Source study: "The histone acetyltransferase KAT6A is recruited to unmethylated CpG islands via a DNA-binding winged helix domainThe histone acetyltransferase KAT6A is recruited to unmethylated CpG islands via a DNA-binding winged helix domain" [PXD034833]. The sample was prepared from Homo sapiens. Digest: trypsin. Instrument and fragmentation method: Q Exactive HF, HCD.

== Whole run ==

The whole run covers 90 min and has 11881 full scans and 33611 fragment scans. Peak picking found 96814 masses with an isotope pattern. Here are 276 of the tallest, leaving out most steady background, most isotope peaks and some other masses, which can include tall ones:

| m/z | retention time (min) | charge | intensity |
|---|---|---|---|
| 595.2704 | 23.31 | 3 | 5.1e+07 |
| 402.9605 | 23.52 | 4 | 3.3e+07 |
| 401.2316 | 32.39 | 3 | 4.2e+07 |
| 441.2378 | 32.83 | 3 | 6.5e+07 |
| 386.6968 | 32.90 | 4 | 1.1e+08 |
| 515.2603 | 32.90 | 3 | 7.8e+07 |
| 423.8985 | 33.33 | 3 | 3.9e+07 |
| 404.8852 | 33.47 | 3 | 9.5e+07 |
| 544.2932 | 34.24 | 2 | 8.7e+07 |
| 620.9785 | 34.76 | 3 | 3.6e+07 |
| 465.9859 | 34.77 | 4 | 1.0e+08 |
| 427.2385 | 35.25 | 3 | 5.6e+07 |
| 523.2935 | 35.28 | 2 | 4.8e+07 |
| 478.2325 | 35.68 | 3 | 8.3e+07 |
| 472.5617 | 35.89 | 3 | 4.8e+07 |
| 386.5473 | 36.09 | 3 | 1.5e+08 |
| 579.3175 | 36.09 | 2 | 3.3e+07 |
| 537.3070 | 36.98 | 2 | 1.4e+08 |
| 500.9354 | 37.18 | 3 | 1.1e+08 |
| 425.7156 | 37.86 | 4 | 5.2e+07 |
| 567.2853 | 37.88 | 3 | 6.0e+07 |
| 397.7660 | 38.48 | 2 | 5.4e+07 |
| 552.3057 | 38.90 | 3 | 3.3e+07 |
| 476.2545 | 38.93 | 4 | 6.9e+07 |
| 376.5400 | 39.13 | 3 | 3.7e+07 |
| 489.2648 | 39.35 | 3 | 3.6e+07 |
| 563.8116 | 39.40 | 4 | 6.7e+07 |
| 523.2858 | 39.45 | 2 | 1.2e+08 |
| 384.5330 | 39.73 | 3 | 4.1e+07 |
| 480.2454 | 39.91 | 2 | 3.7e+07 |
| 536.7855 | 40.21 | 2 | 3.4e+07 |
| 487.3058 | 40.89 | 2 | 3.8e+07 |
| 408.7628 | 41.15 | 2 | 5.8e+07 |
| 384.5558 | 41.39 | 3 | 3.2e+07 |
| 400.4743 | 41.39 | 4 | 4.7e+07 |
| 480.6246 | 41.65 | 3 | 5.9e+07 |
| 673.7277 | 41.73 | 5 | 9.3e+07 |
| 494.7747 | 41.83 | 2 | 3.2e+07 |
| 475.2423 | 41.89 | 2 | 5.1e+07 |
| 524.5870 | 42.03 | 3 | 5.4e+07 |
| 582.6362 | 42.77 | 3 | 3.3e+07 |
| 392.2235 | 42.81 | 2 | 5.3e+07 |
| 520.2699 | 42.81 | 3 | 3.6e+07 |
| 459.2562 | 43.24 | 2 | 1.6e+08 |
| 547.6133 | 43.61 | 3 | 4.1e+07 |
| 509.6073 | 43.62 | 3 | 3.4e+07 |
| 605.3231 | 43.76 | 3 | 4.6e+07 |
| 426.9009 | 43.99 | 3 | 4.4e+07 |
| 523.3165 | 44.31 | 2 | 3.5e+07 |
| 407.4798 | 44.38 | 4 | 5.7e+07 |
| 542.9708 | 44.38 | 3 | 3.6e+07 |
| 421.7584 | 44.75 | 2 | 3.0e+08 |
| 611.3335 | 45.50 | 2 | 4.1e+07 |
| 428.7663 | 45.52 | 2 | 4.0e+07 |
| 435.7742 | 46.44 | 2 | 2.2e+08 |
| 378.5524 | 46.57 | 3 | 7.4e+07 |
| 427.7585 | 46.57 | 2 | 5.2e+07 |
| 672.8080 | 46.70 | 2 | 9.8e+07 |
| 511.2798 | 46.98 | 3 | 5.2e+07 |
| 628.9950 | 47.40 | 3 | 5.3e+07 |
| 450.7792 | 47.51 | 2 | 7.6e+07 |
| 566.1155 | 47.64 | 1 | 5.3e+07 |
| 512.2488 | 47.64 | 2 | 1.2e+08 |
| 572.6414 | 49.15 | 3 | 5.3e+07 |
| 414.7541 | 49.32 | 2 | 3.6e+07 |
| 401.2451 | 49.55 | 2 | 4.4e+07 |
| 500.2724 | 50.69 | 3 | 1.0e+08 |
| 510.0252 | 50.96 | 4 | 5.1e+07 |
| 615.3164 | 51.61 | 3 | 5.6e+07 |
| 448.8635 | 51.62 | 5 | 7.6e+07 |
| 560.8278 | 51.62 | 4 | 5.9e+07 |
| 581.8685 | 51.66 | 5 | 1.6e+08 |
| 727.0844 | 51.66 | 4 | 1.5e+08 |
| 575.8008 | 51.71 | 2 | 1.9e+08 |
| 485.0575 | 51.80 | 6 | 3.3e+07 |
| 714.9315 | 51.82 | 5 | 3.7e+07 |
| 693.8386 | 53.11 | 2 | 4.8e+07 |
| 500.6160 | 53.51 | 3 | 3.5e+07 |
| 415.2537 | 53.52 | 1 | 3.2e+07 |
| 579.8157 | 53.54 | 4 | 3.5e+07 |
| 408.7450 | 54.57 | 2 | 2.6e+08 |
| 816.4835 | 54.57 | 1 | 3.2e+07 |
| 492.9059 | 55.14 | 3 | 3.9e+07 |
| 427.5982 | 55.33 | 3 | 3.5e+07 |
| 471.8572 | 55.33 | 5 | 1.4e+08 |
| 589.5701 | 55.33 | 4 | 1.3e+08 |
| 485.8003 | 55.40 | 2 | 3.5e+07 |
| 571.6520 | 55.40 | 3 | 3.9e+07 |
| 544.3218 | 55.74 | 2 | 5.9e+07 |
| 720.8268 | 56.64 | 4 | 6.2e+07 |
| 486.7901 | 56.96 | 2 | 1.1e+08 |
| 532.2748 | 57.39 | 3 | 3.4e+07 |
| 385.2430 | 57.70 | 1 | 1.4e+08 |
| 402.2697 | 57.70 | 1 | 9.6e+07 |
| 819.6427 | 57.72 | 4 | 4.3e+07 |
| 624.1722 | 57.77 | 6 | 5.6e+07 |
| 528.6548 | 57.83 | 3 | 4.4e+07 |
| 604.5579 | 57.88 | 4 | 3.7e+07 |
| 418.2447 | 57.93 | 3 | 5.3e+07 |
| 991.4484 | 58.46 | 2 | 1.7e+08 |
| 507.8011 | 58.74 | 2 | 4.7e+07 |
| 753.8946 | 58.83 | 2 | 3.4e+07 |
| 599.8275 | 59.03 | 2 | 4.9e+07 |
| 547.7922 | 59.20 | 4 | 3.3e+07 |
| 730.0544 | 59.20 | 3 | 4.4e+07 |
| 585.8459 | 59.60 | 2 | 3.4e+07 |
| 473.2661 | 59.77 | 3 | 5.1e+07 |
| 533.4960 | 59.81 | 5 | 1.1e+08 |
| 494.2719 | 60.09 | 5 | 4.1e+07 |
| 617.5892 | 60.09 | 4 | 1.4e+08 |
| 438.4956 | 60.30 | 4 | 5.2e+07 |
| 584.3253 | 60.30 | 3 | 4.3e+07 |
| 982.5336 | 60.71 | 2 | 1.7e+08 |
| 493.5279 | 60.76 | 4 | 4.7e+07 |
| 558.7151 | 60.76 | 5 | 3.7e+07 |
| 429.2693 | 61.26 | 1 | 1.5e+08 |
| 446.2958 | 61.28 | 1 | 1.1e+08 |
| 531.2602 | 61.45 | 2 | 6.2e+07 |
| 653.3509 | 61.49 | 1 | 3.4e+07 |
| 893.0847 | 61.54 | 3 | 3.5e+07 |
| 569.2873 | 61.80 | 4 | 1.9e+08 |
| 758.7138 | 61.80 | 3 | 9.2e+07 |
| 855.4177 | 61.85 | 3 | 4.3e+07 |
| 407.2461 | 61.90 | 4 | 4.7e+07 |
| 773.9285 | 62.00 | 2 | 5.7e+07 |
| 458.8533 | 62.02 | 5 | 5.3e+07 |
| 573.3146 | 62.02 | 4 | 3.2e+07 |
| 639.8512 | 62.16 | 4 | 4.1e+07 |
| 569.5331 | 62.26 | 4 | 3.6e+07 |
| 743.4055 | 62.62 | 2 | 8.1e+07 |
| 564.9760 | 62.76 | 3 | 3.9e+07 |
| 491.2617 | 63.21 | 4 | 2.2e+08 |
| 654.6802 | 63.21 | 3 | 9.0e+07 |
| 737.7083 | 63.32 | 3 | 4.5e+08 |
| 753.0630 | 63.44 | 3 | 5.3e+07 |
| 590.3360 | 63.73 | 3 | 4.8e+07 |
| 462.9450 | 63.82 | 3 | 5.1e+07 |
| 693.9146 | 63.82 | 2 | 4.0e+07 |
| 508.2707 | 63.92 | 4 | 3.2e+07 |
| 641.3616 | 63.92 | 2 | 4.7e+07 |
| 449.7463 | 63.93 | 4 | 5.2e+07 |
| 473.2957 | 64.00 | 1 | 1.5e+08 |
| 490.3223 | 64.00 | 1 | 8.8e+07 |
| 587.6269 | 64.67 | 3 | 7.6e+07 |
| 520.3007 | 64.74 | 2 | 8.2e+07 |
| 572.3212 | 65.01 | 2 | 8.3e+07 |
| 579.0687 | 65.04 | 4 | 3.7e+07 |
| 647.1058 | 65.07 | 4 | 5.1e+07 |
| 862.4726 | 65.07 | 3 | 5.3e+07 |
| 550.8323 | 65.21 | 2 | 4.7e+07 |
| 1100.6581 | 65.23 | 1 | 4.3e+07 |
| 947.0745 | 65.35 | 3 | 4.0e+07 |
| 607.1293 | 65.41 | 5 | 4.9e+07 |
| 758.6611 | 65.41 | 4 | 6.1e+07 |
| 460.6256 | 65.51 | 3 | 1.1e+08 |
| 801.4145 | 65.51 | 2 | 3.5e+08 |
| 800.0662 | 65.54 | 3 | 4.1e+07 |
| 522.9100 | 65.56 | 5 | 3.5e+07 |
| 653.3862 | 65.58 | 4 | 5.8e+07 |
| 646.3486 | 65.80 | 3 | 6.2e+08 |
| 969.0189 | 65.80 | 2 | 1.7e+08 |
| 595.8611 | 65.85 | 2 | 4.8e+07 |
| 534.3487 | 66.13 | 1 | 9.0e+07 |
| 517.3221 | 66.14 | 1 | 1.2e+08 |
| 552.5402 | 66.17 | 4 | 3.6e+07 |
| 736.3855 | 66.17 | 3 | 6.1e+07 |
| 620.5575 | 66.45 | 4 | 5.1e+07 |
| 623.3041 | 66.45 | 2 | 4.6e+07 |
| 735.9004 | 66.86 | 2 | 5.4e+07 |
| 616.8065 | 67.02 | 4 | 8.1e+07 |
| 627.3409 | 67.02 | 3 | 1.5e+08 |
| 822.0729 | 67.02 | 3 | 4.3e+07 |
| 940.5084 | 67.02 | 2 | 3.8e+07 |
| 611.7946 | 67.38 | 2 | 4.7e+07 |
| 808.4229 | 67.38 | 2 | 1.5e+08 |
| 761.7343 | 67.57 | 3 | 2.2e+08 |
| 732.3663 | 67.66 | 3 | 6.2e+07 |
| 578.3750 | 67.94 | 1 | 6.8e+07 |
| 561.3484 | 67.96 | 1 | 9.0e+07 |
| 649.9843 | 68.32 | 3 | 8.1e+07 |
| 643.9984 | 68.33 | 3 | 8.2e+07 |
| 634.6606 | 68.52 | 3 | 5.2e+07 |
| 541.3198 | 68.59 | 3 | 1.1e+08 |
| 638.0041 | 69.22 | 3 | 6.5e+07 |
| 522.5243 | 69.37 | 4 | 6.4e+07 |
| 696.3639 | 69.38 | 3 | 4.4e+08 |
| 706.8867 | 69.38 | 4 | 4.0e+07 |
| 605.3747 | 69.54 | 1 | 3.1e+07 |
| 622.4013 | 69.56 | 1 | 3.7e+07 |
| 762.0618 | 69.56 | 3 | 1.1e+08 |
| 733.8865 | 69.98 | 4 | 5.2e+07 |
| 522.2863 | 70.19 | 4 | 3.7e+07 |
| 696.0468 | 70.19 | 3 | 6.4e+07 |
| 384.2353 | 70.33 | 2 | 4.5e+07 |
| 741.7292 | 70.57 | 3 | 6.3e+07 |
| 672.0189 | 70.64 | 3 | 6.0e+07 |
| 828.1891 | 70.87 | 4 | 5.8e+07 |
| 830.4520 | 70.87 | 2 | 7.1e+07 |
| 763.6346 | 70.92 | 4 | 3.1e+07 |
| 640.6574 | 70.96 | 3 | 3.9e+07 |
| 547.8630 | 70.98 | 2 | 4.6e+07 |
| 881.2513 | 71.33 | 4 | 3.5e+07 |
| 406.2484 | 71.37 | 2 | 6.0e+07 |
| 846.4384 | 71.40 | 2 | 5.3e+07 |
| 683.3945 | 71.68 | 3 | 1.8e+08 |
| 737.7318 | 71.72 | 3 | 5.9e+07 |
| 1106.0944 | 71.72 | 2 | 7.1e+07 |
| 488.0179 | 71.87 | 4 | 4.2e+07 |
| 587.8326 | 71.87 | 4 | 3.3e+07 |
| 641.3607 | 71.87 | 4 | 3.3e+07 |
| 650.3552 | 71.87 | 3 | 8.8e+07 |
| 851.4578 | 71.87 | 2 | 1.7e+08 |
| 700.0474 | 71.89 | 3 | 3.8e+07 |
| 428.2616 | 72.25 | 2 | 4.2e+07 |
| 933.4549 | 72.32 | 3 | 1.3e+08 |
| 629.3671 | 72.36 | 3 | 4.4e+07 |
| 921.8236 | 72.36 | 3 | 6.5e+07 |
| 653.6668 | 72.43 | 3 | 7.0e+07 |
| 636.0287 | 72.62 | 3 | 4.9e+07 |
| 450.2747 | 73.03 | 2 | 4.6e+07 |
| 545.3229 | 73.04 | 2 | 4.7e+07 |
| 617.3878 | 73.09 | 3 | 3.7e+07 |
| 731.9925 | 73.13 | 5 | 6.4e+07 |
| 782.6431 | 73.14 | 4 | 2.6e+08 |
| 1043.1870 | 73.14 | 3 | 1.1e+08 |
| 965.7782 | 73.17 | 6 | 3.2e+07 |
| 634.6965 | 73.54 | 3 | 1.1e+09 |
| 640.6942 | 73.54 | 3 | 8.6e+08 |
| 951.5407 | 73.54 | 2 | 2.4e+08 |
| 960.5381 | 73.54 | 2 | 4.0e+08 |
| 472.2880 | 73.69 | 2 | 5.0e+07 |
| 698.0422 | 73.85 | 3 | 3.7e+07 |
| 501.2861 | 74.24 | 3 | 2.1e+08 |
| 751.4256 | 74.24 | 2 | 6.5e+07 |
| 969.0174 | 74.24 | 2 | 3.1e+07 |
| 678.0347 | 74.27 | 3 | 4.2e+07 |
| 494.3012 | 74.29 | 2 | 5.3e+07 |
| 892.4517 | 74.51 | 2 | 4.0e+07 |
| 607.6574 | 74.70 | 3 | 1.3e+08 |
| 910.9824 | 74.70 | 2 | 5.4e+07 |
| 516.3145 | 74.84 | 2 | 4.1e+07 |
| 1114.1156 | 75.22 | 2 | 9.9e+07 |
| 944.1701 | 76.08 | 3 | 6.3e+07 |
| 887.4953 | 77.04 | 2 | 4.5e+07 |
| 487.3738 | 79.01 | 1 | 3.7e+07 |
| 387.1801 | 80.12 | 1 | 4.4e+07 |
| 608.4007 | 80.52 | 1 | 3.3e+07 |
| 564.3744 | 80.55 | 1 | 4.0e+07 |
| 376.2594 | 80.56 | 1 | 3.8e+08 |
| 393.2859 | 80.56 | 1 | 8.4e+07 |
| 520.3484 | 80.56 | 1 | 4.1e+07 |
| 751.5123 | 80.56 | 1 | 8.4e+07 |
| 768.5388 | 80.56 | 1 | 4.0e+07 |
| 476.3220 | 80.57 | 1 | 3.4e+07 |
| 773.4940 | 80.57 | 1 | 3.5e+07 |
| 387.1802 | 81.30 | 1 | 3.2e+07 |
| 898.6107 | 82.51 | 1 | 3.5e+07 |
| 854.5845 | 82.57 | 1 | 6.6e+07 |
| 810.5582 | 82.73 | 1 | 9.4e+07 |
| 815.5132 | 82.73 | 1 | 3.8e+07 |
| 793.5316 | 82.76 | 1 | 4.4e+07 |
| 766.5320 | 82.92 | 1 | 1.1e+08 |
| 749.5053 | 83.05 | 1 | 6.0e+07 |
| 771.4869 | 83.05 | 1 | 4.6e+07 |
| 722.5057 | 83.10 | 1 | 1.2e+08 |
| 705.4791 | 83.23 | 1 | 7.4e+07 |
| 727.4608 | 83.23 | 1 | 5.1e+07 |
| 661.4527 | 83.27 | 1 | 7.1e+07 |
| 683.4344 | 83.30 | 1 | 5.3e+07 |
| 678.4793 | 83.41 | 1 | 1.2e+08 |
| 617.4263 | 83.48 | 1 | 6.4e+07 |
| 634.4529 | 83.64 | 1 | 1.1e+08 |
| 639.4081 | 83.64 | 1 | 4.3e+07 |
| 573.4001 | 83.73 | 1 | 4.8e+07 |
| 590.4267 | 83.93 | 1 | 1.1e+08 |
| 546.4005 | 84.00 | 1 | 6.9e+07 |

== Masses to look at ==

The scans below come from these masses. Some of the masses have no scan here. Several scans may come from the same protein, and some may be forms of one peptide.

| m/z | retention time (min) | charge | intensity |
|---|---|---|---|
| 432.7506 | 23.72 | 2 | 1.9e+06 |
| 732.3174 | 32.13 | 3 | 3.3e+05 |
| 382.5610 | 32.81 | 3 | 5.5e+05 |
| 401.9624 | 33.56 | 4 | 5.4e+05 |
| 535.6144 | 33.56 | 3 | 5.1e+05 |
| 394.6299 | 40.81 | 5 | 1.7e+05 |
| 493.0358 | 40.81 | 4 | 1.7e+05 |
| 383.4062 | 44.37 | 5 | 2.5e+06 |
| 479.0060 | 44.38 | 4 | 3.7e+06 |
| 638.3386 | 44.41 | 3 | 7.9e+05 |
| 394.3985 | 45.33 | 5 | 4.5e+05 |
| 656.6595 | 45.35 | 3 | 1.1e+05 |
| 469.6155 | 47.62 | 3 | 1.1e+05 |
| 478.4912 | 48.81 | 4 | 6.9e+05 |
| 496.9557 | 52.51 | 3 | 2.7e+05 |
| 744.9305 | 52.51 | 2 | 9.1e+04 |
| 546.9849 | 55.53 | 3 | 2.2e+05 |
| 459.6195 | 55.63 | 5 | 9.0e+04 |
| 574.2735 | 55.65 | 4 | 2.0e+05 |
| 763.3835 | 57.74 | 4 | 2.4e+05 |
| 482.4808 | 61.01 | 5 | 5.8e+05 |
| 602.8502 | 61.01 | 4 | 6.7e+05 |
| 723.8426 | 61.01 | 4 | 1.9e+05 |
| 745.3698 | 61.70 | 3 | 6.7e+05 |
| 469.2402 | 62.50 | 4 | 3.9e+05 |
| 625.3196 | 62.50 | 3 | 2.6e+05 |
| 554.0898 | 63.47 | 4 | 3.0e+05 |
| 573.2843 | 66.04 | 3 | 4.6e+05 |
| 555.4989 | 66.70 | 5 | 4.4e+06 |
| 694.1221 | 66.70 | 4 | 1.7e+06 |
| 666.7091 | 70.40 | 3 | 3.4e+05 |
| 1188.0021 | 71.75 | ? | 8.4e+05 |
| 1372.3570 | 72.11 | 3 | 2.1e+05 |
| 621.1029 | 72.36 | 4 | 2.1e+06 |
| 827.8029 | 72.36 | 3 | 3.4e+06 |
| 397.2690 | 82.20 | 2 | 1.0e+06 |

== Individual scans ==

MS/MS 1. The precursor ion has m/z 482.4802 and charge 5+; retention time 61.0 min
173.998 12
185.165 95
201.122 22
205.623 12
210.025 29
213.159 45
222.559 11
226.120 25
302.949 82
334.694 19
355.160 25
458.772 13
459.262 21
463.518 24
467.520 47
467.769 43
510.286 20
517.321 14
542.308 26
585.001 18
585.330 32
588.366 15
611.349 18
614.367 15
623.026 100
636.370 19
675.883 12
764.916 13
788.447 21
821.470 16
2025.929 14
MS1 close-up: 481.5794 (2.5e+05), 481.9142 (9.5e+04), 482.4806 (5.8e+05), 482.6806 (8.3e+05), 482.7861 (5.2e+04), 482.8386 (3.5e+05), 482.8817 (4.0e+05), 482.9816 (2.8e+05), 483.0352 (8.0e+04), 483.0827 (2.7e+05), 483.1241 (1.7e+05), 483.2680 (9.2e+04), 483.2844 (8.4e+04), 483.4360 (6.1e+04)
Candidates, best first:
#1 LVESLPQEIKANVAKAEAEKIK (confidence 90%)
Annotation: y5 588.366 | y7 788.447 | y8^2 458.772 | y12^2 636.370 | y15^2 821.470 | y17^3 623.026 | b2 213.159 | a2 185.165 | internal-PQE 355.160

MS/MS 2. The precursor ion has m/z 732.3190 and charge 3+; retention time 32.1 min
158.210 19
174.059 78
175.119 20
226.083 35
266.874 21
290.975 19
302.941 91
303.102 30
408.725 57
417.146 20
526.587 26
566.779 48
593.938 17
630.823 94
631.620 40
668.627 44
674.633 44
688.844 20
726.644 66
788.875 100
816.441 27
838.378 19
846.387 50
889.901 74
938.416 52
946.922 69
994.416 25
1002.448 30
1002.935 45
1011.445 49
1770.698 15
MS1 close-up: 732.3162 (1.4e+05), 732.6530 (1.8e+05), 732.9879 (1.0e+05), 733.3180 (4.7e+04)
Candidates, best first:
#1 [Acetyl]-MENSDSNDKGSGDQSAAQRR (confidence 90%)
Annotation: y1 175.119 | y7 816.441 | y7^2 408.725 | y11^2 566.779 | y12^2 630.823 | y15^2 788.875 | y16^2 846.387 | y17^2 889.901 | y18^2 946.922 | y18^3 631.620 | y19^2 1011.445 | y19^3 674.633 | b1 174.059 | b2 303.102 | b3 417.146 | y18-NH3^2 938.416 | y19-H2O^2 1002.448 | y19-NH3^2 1002.935 | parent-NH3^3 726.644

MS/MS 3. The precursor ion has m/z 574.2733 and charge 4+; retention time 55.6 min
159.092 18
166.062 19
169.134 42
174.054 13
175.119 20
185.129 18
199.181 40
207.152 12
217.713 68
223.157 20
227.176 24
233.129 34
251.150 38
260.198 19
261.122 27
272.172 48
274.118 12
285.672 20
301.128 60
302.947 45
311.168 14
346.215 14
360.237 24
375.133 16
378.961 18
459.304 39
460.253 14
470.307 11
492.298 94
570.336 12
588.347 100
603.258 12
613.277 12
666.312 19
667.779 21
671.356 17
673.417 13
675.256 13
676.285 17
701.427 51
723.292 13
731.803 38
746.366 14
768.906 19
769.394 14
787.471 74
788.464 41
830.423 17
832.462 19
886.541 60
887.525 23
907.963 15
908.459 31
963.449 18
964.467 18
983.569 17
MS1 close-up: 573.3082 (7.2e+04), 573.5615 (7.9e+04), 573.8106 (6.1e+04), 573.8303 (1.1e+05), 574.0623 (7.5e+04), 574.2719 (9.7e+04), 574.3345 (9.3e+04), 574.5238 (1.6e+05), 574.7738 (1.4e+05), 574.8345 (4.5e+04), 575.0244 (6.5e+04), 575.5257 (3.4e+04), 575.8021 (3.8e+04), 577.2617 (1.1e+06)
Candidates, best first:
#1 YHNEMKSWEEQMIEVGRK (confidence 99%)
Annotation: y3 360.237 | y4 459.304 | y5 588.347 | y6 701.427 | y7 832.462 | y12^2 746.366 | b2 301.128 | b5 675.256 | b9^2 603.258 | b10^2 667.779 | b11^2 731.803 | y5-H2O 570.336 | y5-H2O^2 285.672 | b11-NH3^2 723.292 | internal-NEM 375.133 | immonium W 159.092

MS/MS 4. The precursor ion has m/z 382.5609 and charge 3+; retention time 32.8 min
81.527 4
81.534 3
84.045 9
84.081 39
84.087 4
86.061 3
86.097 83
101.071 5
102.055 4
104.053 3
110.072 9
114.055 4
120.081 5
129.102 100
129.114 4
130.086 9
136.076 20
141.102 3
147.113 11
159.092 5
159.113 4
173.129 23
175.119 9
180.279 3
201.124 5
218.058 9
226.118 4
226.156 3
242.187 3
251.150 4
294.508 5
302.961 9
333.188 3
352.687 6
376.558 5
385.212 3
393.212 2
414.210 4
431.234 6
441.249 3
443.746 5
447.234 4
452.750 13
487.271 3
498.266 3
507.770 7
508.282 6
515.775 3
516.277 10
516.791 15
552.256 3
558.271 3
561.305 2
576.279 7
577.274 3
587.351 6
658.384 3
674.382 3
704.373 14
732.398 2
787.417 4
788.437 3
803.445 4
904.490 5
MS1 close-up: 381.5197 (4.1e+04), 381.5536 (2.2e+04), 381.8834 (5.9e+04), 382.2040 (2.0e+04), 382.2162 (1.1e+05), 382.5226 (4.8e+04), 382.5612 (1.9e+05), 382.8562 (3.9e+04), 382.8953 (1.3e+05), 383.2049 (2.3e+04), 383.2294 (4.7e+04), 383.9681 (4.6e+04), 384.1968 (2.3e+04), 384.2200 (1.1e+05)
Candidates, best first:
#1 LKTVKENWK (confidence 99%)
Annotation: y1 147.113 | y2 333.188 | y3 447.234 | y4 576.279 | y5 704.373 | y5^2 352.687 | y6 803.445 | y7 904.490 | y7^2 452.750 | y8^2 516.791 | b2 242.187 | y1-H2O 129.102 | y1-NH3 130.086 | y4-H2O 558.271 | y6-H2O^2 393.212 | y7-H2O^2 443.746 | y8-NH3^2 508.282 | parent-H2O^3 376.558 | immonium E-H2O 84.045 | immonium K-NH3 84.081 | immonium L/I 86.097 | immonium E 102.055 | immonium W 159.092

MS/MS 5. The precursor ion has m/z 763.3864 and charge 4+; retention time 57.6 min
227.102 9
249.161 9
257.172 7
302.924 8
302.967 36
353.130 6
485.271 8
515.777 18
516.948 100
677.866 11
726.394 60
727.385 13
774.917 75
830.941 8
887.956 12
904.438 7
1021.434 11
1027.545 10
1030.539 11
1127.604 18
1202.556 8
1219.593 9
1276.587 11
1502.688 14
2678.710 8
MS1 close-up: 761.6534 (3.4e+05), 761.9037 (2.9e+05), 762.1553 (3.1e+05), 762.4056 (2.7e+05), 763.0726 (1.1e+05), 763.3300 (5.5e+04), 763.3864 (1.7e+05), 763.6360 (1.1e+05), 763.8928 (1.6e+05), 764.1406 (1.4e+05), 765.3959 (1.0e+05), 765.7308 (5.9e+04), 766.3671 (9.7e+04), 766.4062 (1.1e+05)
Candidates, best first:
#1 MKETIQGTGSWGPEPPGPGIPPAYSSPRR (confidence 60%)
Annotation: y9 1030.539 | y9^2 515.777 | y13^2 677.866 | y14^2 726.394 | y15^2 774.917 | y15^3 516.948 | y17^2 887.956 | b11 1219.593 | b12 1276.587 | b14 1502.688 | y16-NH3^2 830.941 | b11-NH3 1202.556 | internal-PE 227.102

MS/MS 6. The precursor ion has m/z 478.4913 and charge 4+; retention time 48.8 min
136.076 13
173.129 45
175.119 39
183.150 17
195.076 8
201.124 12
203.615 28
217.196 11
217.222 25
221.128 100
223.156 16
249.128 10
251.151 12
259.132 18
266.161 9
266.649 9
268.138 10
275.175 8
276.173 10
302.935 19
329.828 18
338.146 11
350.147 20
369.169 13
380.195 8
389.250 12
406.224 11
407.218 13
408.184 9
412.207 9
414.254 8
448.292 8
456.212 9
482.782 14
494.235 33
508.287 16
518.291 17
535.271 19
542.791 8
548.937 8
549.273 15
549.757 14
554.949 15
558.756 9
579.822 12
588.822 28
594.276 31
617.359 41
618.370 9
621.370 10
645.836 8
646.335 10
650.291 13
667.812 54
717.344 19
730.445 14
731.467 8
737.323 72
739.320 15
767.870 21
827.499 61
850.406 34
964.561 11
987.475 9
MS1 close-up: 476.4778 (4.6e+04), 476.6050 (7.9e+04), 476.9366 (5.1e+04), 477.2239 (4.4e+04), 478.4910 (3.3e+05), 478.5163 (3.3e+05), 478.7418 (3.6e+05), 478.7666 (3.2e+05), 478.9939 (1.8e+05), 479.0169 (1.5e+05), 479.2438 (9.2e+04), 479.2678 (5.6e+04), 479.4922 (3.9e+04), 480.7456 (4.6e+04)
Candidates, best first:
#1 TFKTVFAEHISDECKR (confidence 99%)
Annotation: y1 175.119 | y3 406.224 | y3^2 203.615 | y4 535.271 | y4^2 268.138 | y5 650.291 | y6 737.323 | y6^2 369.169 | y7 850.406 | y8 987.475 | y8^2 494.235 | y8^3 329.828 | y9^2 558.756 | y10^2 594.276 | y11^2 667.812 | y12^2 717.344 | y13^2 767.870 | y14^3 554.949 | b2 249.128 | y4-H2O^2 259.132 | y9-H2O^2 549.757 | a2 221.128 | internal-TV-CO 173.129 | internal-TV 201.124 | internal-HI-CO 223.156 | internal-HI 251.151 | internal-FK 276.173 | internal-AEH 338.146 | internal-EHI 380.195

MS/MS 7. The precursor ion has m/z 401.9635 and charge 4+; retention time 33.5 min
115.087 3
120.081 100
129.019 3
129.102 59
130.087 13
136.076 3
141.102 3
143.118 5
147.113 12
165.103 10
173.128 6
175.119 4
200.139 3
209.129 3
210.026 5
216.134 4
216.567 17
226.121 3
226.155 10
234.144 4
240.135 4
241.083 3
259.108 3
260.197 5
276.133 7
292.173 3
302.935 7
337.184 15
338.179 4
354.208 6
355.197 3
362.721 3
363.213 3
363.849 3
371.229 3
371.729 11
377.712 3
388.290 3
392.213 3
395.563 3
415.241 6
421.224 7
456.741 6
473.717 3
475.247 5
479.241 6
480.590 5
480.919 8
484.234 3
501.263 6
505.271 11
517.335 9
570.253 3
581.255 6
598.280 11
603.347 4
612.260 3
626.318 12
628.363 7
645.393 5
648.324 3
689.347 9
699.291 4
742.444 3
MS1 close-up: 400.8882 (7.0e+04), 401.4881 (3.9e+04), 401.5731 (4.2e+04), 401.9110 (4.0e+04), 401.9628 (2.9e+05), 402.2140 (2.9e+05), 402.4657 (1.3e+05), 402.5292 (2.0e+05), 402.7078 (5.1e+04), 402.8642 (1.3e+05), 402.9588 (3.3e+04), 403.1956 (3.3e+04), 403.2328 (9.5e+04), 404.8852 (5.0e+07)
Candidates, best first:
#1 FQEAKGDSPQEKLK (confidence 99%)
Annotation: y1 147.113 | y2 260.197 | y3 388.290 | y4 517.335 | y5 645.393 | y6 742.444 | y6^2 371.729 | y7^2 415.241 | y9^2 501.263 | b2 276.133 | y1-H2O 129.102 | y1-NH3 130.087 | y5-NH3 628.363 | y6-H2O^2 362.721 | y6-NH3^2 363.213 | b2-NH3 259.108 | internal-EKL 371.229 | immonium F 120.081

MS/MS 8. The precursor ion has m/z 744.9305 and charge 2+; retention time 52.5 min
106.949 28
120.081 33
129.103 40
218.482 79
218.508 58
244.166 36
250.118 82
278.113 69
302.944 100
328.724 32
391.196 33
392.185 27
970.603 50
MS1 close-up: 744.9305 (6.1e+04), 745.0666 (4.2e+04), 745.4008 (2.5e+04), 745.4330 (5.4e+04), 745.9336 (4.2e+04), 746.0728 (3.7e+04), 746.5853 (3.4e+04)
Candidates, best first:
#1 NYIQGINLVQAKK (confidence 90%)
Annotation: y9 970.603 | b2 278.113 | b3 391.196 | y1-H2O 129.103 | a2 250.118

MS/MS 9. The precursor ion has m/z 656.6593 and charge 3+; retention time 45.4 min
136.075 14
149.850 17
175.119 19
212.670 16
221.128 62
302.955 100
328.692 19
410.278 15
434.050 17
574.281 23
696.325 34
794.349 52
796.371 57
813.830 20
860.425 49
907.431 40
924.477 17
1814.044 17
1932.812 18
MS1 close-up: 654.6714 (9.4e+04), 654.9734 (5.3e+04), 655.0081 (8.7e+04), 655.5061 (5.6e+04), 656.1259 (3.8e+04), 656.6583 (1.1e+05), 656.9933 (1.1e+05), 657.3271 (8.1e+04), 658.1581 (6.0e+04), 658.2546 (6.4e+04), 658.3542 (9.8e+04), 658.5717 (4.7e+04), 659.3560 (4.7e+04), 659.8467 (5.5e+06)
Compared with scan 6, this peptide measures about 57.02 Da heavier. The peaks in common include that scan's y1. Moved by the same mass, divided by the ion's charge: that scan's y6 to 794.349, y7 to 907.431, y11^2 to 696.325, y13^2 to 796.371.
Candidates, best first:
#1 TFKTVFAEHISDEC[Carbamidomethyl]KR (confidence 90%)
Annotation: y1 175.119 | y6 794.349 | y7 907.431 | y11^2 696.325 | y13^2 796.371 | y14^2 860.425 | b8 924.477 | y4-H2O 574.281 | a2 221.128

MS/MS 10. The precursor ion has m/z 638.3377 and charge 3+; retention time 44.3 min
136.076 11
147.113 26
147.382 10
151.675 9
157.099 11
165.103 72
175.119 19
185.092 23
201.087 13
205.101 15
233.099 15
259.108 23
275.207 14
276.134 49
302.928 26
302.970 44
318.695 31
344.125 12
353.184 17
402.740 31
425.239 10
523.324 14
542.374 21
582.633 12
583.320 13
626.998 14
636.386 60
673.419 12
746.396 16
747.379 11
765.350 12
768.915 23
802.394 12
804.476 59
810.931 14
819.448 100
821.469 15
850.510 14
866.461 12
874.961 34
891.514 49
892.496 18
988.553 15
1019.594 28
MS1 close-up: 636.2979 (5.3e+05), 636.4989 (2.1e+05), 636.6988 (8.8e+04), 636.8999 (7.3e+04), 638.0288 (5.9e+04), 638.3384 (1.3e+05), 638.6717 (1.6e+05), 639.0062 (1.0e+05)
Candidates, best first:
#1 FQTMEEKKAFMGPLKK (confidence 99%)
Annotation: y1 147.113 | y2 275.207 | y5 542.374 | y6 673.419 | y8 891.514 | y9 1019.594 | y13^2 768.915 | y14^2 819.448 | b2 276.134 | y14-NH3^2 810.931 | b2-NH3 259.108 | b15-H2O^2 874.961

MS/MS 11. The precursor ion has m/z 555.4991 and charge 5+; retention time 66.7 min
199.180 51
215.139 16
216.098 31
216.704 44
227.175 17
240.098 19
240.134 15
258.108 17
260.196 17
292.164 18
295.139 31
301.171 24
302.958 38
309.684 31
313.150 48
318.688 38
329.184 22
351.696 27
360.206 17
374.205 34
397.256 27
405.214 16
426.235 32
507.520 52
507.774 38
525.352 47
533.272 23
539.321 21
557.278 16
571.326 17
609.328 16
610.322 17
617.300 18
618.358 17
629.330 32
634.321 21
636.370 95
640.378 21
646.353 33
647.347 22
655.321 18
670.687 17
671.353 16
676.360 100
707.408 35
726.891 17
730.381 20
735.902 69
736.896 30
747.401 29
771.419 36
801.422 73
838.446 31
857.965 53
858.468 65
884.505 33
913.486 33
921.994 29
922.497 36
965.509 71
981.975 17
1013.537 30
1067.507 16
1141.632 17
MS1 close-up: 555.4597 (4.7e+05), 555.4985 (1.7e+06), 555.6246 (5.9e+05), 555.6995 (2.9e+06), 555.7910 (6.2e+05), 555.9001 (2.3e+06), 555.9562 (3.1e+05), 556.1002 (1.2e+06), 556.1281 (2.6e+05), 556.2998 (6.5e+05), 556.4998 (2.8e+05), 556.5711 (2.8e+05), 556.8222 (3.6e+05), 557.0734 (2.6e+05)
Candidates, best first:
#1 FKEQLTPSQIMSLEKEIMDKHLK (confidence 99%)
Annotation: y2 260.196 | y3 397.256 | y4 525.352 | y5 640.378 | y6 771.419 | y7 884.505 | y8 1013.537 | y9 1141.632 | y9^2 571.326 | y12^2 735.902 | y13^2 801.422 | y14^2 857.965 | y15^2 921.994 | y16^2 965.509 | y17^3 676.360 | b3 405.214 | b4 533.272 | b5 646.353 | b6 747.401 | b6^2 374.205 | y12-H2O^2 726.891 | b5-NH3 629.330 | b6-NH3 730.381 | b8-H2O 913.486 | a5 618.358 | internal-LT 215.139 | internal-SQ 216.098 | internal-EQ-H2O 240.098 | internal-EQ 258.108 | internal-PSQ-H2O 295.139 | internal-PSQ 313.150 | internal-SQI 329.184 | internal-PSQI 426.235 | internal-PSQIM 557.278 | y14^2 isotope 858.468 | y15^2 isotope 922.497

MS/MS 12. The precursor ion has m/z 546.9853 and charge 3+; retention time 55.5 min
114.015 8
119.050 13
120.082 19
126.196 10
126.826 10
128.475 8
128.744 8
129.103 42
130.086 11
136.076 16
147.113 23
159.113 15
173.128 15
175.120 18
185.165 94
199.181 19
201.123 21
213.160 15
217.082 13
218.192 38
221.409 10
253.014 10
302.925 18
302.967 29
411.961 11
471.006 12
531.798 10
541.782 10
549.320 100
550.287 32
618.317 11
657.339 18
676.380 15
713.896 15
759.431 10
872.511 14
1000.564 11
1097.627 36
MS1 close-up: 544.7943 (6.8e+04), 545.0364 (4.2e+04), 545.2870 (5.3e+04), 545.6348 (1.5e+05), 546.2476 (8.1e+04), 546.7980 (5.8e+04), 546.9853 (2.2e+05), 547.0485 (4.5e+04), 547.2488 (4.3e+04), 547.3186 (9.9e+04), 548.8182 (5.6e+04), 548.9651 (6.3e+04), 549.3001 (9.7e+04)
Candidates, best first:
#1 LVESLPQEIKANVAK (confidence 90%)
Annotation: y1 147.113 | y3^2 159.113 | y8 872.511 | y9 1000.564 | y10 1097.627 | y10^2 549.320 | y13^2 713.896 | b2 213.160 | y1-H2O 129.103 | y1-NH3 130.086 | y2-NH3 201.123 | a2 185.165 | internal-ES 217.082

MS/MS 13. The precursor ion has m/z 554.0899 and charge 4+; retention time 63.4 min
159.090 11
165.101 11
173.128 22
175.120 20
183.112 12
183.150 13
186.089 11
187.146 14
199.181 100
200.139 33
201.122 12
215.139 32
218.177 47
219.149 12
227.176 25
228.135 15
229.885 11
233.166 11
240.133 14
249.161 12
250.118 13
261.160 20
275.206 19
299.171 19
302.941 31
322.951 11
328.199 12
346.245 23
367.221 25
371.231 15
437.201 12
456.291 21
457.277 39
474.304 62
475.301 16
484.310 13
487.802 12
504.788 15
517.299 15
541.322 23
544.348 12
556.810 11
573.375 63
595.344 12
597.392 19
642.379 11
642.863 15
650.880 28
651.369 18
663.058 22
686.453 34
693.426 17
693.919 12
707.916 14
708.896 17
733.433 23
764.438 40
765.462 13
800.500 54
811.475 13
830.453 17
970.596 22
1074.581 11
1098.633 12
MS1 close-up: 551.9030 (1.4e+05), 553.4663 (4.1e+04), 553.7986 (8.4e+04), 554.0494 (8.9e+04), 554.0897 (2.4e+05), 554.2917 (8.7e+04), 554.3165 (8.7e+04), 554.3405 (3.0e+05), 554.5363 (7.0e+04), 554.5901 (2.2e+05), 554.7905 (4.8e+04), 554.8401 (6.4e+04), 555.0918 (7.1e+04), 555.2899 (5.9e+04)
Candidates, best first:
#1 LIKEIKNYIQGINLVQAKK (confidence 99%)
Annotation: y2 275.206 | y3 346.245 | y4 474.304 | y5 573.375 | y6 686.453 | y7 800.500 | y9 970.596 | y17^3 663.058 | b2 227.176 | b4 484.310 | b5 597.392 | b11^2 650.880 | b13^2 764.438 | y4-H2O 456.291 | y4-NH3 457.277 | y10-NH3^2 541.322 | b11-NH3^2 642.379 | a2 199.181 | internal-AK 200.139 | internal-IN 228.135 | internal-IQG 299.171

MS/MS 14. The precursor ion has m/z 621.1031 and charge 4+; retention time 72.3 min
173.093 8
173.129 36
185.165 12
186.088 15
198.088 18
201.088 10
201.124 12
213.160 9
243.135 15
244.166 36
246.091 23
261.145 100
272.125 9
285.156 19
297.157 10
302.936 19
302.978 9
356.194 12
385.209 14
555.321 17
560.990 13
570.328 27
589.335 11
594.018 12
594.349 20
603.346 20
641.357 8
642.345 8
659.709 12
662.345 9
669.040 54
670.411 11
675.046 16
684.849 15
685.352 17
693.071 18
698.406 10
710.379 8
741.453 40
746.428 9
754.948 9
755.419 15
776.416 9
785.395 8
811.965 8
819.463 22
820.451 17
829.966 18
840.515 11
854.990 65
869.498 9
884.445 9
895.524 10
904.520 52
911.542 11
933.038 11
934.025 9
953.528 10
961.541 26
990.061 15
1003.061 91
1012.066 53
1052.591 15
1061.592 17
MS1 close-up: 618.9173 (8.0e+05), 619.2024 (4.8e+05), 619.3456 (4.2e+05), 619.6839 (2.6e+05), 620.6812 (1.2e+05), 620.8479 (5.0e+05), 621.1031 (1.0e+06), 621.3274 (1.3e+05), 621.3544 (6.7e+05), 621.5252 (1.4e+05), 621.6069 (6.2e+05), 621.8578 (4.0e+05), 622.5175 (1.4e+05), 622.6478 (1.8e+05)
Candidates, best first:
#1 ANVAKAEAEKIKAALEAVGGTVVLE (confidence 99%)
Annotation: y2 261.145 | b2 186.088 | b3 285.156 | b4 356.194 | b6 555.321 | b8 755.419 | b9 884.445 | b14^2 698.406 | b15^2 754.948 | b16^2 819.463 | b17^2 854.990 | b17^3 570.328 | b18^2 904.520 | b18^3 603.346 | b19^2 933.038 | b20^2 961.541 | b20^3 641.357 | b21^2 1012.066 | b21^3 675.046 | b22^2 1061.592 | y2-H2O 243.135 | b15-NH3^2 746.428 | b18-H2O^2 895.524 | b21-H2O^2 1003.061 | b22-H2O^2 1052.591 | internal-AE-CO 173.093 | internal-TV-CO 173.129 | internal-VL-CO 185.165 | internal-AE 201.088 | internal-TV 201.124 | internal-VL 213.160 | internal-AEA 272.125 | internal-AALE 385.209

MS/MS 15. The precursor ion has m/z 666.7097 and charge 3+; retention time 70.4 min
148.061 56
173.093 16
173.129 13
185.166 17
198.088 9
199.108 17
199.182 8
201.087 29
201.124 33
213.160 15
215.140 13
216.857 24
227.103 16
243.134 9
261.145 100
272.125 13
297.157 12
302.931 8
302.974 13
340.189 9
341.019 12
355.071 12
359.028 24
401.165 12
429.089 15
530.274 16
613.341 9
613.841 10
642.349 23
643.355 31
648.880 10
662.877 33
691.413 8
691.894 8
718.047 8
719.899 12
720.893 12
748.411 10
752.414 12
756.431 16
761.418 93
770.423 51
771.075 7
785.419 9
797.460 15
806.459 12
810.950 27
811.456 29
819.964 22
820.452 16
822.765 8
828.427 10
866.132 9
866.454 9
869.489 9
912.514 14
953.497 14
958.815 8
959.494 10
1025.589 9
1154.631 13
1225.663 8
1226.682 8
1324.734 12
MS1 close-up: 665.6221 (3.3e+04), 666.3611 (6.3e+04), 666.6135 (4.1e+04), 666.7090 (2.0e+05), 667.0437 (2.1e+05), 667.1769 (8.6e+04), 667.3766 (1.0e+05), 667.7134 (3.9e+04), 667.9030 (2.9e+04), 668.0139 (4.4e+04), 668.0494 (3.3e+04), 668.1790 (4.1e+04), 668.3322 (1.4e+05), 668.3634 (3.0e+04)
Relative to scan 14, the neutral mass is about 483.28 Da lighter. Recurring here: that scan's y2. Shifted by that mass, divided by the ion's charge: that scan's b9 to 401.165 (b4 here), b17^2 to 613.341 (b12^2 here), b18^2 to 662.877 (b13^2 here), b20^2 to 719.899 (b15^2 here), b21^2 to 770.423 (b16^2 here).
Candidates, best first:
#1 AEAEKIKAALEAVGGTVVLE (confidence 99%)
Annotation: y1 148.061 | y2 261.145 | b2 201.087 | b3 272.125 | b4 401.165 | b6 642.349 | b9 912.514 | b10 1025.589 | b11 1154.631 | b12 1225.663 | b12^2 613.341 | b13 1324.734 | b13^2 662.877 | b15^2 719.899 | b16^2 770.423 | b17^2 819.964 | b18^2 869.489 | y2-H2O 243.134 | b16-H2O^2 761.418 | b17-H2O^2 810.950 | b17-NH3^2 811.456 | a2 173.093 | internal-TV-CO 173.129 | internal-VL-CO 185.166 | internal-TV 201.124 | internal-VL 213.160 | b12^2 isotope 613.841

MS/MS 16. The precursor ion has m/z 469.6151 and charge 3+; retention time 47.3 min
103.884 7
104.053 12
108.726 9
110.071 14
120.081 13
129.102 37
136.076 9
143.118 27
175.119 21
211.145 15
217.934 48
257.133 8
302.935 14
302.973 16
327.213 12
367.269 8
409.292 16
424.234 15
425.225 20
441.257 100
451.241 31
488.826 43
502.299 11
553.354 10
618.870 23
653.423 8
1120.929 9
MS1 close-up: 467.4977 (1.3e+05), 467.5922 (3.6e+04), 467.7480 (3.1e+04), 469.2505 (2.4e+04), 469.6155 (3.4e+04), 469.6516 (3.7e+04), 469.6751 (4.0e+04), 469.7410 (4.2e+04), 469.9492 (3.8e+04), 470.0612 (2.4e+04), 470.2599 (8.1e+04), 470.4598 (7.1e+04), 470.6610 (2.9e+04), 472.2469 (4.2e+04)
Candidates, best first:
#1 GLMEPLLPPKRR (confidence 90%)
Annotation: y1 175.119 | y5 653.423 | y5^2 327.213 | y8^2 488.826 | y9^2 553.354 | y10^2 618.870 | a2 143.118 | immonium M 104.053

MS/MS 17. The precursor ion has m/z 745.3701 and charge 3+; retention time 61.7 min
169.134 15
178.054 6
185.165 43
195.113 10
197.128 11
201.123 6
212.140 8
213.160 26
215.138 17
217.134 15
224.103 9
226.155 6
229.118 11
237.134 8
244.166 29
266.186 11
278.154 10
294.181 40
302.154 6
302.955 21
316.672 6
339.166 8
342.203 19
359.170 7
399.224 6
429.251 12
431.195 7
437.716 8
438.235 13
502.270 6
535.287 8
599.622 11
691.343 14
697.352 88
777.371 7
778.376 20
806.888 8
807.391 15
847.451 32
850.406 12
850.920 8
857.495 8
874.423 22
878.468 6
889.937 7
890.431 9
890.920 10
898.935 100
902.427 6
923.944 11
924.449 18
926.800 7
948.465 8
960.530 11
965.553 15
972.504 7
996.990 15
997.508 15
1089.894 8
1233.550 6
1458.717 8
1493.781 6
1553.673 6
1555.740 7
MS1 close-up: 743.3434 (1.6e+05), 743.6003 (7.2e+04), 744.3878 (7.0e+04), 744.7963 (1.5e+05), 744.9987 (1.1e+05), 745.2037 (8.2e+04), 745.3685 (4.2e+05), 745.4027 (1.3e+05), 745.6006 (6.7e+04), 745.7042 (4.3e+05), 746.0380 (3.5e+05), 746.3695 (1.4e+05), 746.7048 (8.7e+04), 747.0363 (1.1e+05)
Candidates, best first:
#1 GSPPVPSGPPMEEDGLRWTPK (confidence 90%)
Annotation: y2 244.166 | y7 857.495 | y7^2 429.251 | y12 1458.717 | y13 1555.740 | y13^2 778.376 | y14^2 806.888 | y15^2 850.406 | y16^2 898.935 | y17^2 948.465 | y18^2 996.990 | y19^3 697.352 | b4 339.166 | b5 438.235 | b6 535.287 | y2-H2O 226.155 | y16-H2O^2 889.937 | y16-NH3^2 890.431 | b3-H2O 224.103 | internal-PPV 294.181 | y14^2 isotope 807.391

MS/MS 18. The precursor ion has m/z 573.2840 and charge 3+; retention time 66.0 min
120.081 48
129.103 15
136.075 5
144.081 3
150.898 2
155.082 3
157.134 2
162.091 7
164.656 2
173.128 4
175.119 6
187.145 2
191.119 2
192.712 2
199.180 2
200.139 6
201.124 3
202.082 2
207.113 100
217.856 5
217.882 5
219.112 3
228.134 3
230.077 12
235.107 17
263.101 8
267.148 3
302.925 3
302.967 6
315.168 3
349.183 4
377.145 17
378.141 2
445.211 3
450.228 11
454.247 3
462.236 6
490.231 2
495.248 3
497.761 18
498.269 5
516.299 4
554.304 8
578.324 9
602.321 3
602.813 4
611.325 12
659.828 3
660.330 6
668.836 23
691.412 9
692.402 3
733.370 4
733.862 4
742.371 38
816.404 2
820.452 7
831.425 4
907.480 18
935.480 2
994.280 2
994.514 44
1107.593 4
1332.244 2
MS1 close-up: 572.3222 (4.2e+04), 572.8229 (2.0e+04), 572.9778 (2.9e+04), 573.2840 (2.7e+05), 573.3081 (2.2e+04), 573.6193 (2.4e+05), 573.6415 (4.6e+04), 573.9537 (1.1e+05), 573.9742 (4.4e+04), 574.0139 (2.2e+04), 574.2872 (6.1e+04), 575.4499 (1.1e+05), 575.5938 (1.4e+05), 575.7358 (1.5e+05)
Candidates, best first:
#1 SFFDNISSELKTSSR (confidence 99%)
Annotation: y1 175.119 | y3 349.183 | y4 450.228 | y5 578.324 | y6 691.412 | y7 820.452 | y8 907.480 | y8^2 454.247 | y9 994.514 | y9^2 497.761 | y10 1107.593 | y10^2 554.304 | y11^2 611.325 | y12^2 668.836 | y13^2 742.371 | y13^3 495.248 | b2 235.107 | y11-H2O^2 602.321 | y11-NH3^2 602.813 | y12-H2O^2 659.828 | y12-NH3^2 660.330 | y13-H2O^2 733.370 | y13-NH3^2 733.862 | a2 207.113 | internal-IS-CO 173.128 | internal-NI-CO 200.139 | internal-IS 201.124 | internal-DN-CO 202.082 | internal-NI 228.134 | internal-DN 230.077 | internal-FD 263.101 | internal-NIS 315.168 | internal-FDN 377.145 | internal-FDNI 490.231 | immonium F 120.081

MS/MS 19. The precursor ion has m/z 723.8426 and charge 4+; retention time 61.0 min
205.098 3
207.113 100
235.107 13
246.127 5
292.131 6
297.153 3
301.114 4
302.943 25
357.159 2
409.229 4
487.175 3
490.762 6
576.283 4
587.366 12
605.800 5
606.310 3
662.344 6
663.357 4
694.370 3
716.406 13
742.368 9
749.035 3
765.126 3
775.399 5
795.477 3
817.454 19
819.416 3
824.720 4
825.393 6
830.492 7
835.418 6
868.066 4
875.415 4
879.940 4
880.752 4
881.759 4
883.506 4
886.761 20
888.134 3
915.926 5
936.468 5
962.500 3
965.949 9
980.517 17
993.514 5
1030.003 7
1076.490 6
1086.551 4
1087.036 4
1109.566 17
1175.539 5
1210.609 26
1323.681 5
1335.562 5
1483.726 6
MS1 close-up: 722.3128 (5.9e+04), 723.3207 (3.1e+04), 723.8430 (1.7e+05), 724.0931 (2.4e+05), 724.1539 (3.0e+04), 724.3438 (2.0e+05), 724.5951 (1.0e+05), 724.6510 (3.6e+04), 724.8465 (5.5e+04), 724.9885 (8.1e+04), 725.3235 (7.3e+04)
Candidates, best first:
#1 SFGENDALKTC[Carbamidomethyl]SVC[Carbamidomethyl]ITEYTEGNKLR (confidence 99%)
Annotation: y5 587.366 | y6 716.406 | y7 817.454 | y7^2 409.229 | y8 980.517 | y8^2 490.762 | y9 1109.566 | y10 1210.609 | y10^2 605.800 | y11 1323.681 | y11^2 662.344 | y12 1483.726 | y12^2 742.368 | y14^2 835.418 | y16^2 965.949 | y17^2 1030.003 | y18^2 1086.551 | y21^3 824.720 | y23^3 886.761 | b2 235.107 | b3 292.131 | y8-H2O 962.500 | a2 207.113 | internal-FG 205.098 | internal-GEN 301.114

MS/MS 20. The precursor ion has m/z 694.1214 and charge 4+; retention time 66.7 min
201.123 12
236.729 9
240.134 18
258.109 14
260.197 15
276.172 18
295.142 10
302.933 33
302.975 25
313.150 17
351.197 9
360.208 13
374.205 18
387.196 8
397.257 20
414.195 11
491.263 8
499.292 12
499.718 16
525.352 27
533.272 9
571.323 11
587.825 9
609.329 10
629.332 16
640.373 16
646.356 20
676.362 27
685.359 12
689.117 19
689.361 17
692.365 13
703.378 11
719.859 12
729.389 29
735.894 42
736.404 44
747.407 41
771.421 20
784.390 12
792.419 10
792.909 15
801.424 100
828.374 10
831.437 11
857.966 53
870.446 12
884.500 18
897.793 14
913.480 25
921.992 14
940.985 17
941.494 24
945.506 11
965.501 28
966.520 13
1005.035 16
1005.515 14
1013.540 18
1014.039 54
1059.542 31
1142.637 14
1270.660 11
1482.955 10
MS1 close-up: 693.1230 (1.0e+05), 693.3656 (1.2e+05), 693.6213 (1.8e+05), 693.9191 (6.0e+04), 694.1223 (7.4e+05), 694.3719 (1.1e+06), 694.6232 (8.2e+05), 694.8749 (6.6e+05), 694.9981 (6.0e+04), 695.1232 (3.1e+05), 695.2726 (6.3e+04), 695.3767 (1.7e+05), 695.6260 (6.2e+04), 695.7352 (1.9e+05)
Same neutral mass as scan 11, at another charge and at about the same time. Shared peaks include that scan's y8, y9^2, y12^2, y13^2, y14^2, y15^2, y16^2 and y17^3.
Candidates, best first:
#1 FKEQLTPSQIMSLEKEIMDKHLK (confidence 99%)
Annotation: y2 260.197 | y3 397.257 | y4 525.352 | y5 640.373 | y6 771.421 | y7 884.500 | y8 1013.540 | y9^2 571.323 | y12^2 735.894 | y13^2 801.424 | y14^2 857.966 | y15^2 921.992 | y16^2 965.501 | y17^2 1014.039 | y17^3 676.362 | b2 276.172 | b4 533.272 | b5 646.356 | b6 747.407 | b6^2 374.205 | b9 1059.542 | y13-H2O^2 792.419 | y13-NH3^2 792.909 | y17-H2O^2 1005.035 | y17-NH3^2 1005.515 | b3-H2O 387.196 | b5-NH3 629.332 | b6-H2O 729.389 | b8-H2O 913.480 | internal-SL 201.123 | internal-EQ 258.109 | internal-PSQ-H2O 295.142 | internal-PSQ 313.150 | internal-TPSQ 414.195

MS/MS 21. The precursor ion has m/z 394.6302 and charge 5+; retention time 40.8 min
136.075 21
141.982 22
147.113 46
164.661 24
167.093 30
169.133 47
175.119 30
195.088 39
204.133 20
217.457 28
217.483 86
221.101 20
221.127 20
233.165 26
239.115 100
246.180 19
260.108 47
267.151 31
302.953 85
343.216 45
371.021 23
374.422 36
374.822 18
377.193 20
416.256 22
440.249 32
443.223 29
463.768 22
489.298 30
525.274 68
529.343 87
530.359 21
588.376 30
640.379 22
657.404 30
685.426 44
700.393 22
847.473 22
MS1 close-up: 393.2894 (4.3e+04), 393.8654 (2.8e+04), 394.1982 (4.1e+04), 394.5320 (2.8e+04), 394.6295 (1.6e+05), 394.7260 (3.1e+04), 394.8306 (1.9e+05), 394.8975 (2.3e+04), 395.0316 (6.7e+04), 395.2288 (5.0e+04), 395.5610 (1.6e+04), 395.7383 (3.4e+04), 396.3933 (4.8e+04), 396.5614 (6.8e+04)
Candidates, best first:
#1 THFTVRLTEAKPVDKVK (confidence 90%)
Annotation: y1 147.113 | y2 246.180 | y4 489.298 | y5 588.376 | y6 685.426 | y6^2 343.216 | y16^5 374.422 | b2 239.115 | b2-H2O 221.101 | internal-KPVD 440.249

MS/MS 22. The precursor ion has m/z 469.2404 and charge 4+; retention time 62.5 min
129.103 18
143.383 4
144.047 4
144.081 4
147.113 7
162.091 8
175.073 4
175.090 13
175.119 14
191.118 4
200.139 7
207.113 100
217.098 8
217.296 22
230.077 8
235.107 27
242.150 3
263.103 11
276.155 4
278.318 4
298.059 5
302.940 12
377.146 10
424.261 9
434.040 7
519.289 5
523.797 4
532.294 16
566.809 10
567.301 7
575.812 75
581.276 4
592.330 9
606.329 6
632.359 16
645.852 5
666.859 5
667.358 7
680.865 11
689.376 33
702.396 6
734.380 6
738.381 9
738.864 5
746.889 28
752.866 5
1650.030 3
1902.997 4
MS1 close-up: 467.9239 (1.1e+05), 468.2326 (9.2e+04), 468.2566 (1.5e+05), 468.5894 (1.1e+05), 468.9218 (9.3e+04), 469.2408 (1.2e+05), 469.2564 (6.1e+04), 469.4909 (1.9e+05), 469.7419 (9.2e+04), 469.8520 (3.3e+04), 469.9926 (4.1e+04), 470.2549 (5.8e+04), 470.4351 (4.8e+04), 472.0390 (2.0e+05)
Relative to scan 18, this peptide measures about 156.10 Da heavier. Shared peaks include scan 18's b2 and y1. Shifted by that mass, divided by the ion's charge: scan 18's y4 to 606.329 (y5 here), y8^2 to 532.294 (y9^2 here), y9^2 to 575.812 (y10^2 here), y10^2 to 632.359 (y11^2 here), y11^2 to 689.376 (y12^2 here).
Candidates, best first:
#1 SFFDNISSELKTSSRR (confidence 99%)
Annotation: y1 175.119 | y5 606.329 | y7^2 424.261 | y9^2 532.294 | y10^2 575.812 | y11^2 632.359 | y12^2 689.376 | y13^2 746.889 | b2 235.107 | y10-H2O^2 566.809 | y10-NH3^2 567.301 | y12-NH3^2 680.865 | y13-NH3^2 738.381 | b2-H2O 217.098 | a2 207.113 | internal-SS 175.073 | internal-DN 230.077 | internal-FD 263.103 | internal-FDN 377.146

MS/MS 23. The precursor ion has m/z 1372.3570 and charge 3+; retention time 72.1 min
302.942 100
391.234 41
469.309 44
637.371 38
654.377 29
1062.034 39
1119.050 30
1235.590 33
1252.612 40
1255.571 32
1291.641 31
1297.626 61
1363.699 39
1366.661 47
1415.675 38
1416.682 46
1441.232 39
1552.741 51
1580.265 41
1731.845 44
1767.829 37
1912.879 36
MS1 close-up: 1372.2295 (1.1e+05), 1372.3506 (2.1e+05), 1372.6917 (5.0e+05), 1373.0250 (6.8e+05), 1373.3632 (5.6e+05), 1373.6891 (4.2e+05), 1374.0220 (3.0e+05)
Candidates, best first:
#1 LIKNNASTDYDLSDKSINPLGGFVHYGEVTNDFVMLK (confidence 90%)
Annotation: y3 391.234 | y5 637.371 | y11 1252.612 | y12 1415.675 | y13 1552.741 | y17 1912.879 | y19^2 1062.034 | y20^2 1119.050 | b4 469.309 | b6 654.377 | b11 1235.590 | parent-NH3^3 1366.661 | y12 isotope 1416.682

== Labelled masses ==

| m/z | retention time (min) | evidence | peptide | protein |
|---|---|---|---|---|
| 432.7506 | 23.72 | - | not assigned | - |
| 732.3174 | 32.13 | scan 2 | [Acetyl]-MENSDSNDKGSGDQSAAQRR | RLIM |
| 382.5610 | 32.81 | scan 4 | LKTVKENWK | TFAM |
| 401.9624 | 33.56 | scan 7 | FQEAKGDSPQEKLK | TFAM |
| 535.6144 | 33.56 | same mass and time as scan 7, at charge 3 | FQEAKGDSPQEKLK | TFAM |
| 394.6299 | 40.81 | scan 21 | THFTVRLTEAKPVDKVK | MRPL12 |
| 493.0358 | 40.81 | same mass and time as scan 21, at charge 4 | THFTVRLTEAKPVDKVK | MRPL12 |
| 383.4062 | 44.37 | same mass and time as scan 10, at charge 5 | FQTMEEKKAFMGPLKK | RPL3 |
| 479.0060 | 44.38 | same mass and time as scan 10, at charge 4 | FQTMEEKKAFMGPLKK | RPL3 |
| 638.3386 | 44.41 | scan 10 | FQTMEEKKAFMGPLKK | RPL3 |
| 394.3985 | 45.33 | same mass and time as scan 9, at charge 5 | TFKTVFAEHISDEC[Carbamidomethyl]KR | RPL3 |
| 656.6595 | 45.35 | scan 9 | TFKTVFAEHISDEC[Carbamidomethyl]KR | RPL3 |
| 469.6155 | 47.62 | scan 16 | GLMEPLLPPKRR | QPCTL |
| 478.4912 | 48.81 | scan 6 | TFKTVFAEHISDECKR | RPL3 |
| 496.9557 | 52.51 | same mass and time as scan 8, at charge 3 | NYIQGINLVQAKK | MRPL12 |
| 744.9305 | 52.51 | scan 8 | NYIQGINLVQAKK | MRPL12 |
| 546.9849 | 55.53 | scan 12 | LVESLPQEIKANVAK | MRPL12 |
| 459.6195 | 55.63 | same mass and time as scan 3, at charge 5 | YHNEMKSWEEQMIEVGRK | TFAM |
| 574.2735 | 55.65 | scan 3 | YHNEMKSWEEQMIEVGRK | TFAM |
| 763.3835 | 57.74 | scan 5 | MKETIQGTGSWGPEPPGPGIPPAYSSPRR (uncertain) | SENP3, if the peptide is right |
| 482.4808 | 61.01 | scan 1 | LVESLPQEIKANVAKAEAEKIK | MRPL12 |
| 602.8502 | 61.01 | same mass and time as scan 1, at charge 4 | LVESLPQEIKANVAKAEAEKIK | MRPL12 |
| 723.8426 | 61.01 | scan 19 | SFGENDALKTC[Carbamidomethyl]SVC[Carbamidomethyl]ITEYTEGNKLR | RLIM |
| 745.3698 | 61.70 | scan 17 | GSPPVPSGPPMEEDGLRWTPK | SENP3 |
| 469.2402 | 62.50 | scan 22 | SFFDNISSELKTSSRR | LSM14B |
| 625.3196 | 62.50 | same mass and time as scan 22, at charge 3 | SFFDNISSELKTSSRR | LSM14B |
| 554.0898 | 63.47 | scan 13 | LIKEIKNYIQGINLVQAKK | MRPL12 |
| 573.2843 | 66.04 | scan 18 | SFFDNISSELKTSSR | LSM14B |
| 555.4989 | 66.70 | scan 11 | FKEQLTPSQIMSLEKEIMDKHLK | TFAM |
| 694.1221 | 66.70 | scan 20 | FKEQLTPSQIMSLEKEIMDKHLK | TFAM |
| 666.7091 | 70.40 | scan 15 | AEAEKIKAALEAVGGTVVLE | MRPL12 |
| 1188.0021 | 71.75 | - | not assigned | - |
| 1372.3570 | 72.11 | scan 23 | LIKNNASTDYDLSDKSINPLGGFVHYGEVTNDFVMLK | RPL3 |
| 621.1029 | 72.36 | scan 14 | ANVAKAEAEKIKAALEAVGGTVVLE | MRPL12 |
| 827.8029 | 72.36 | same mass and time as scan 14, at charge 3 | ANVAKAEAEKIKAALEAVGGTVVLE | MRPL12 |
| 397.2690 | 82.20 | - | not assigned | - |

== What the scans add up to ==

- Scans 1, 8, 12, 13, 14, 15 and 21: 7 peptides of Large ribosomal subunit protein bL12m (MRPL12, P52815). These scans cover residues 128-198 of its 198 residues.
- Scans 2 and 19: 2 peptides of E3 ubiquitin-protein ligase RLIM (RLIM, Q9NVW2). These scans cover residues 1-20 and 560-584 of its 624 residues.
- Scans 3, 4, 7, 11 and 20: 4 peptides of Transcription factor A, mitochondrial (TFAM, Q00059). These scans cover residues 117-139, 170-190 and 211-228 of its 246 residues.
- Scans 6, 9, 10 and 23: 3 peptides of Large ribosomal subunit protein uL3 (RPL3, P39023). These scans cover residues 101-116, 298-334 and 379-394 of its 403 residues.
- Scans 18 and 22: 2 peptides of Protein LSM14 homolog B (LSM14B, Q9BX40). These scans cover residues 317-332 of its 385 residues.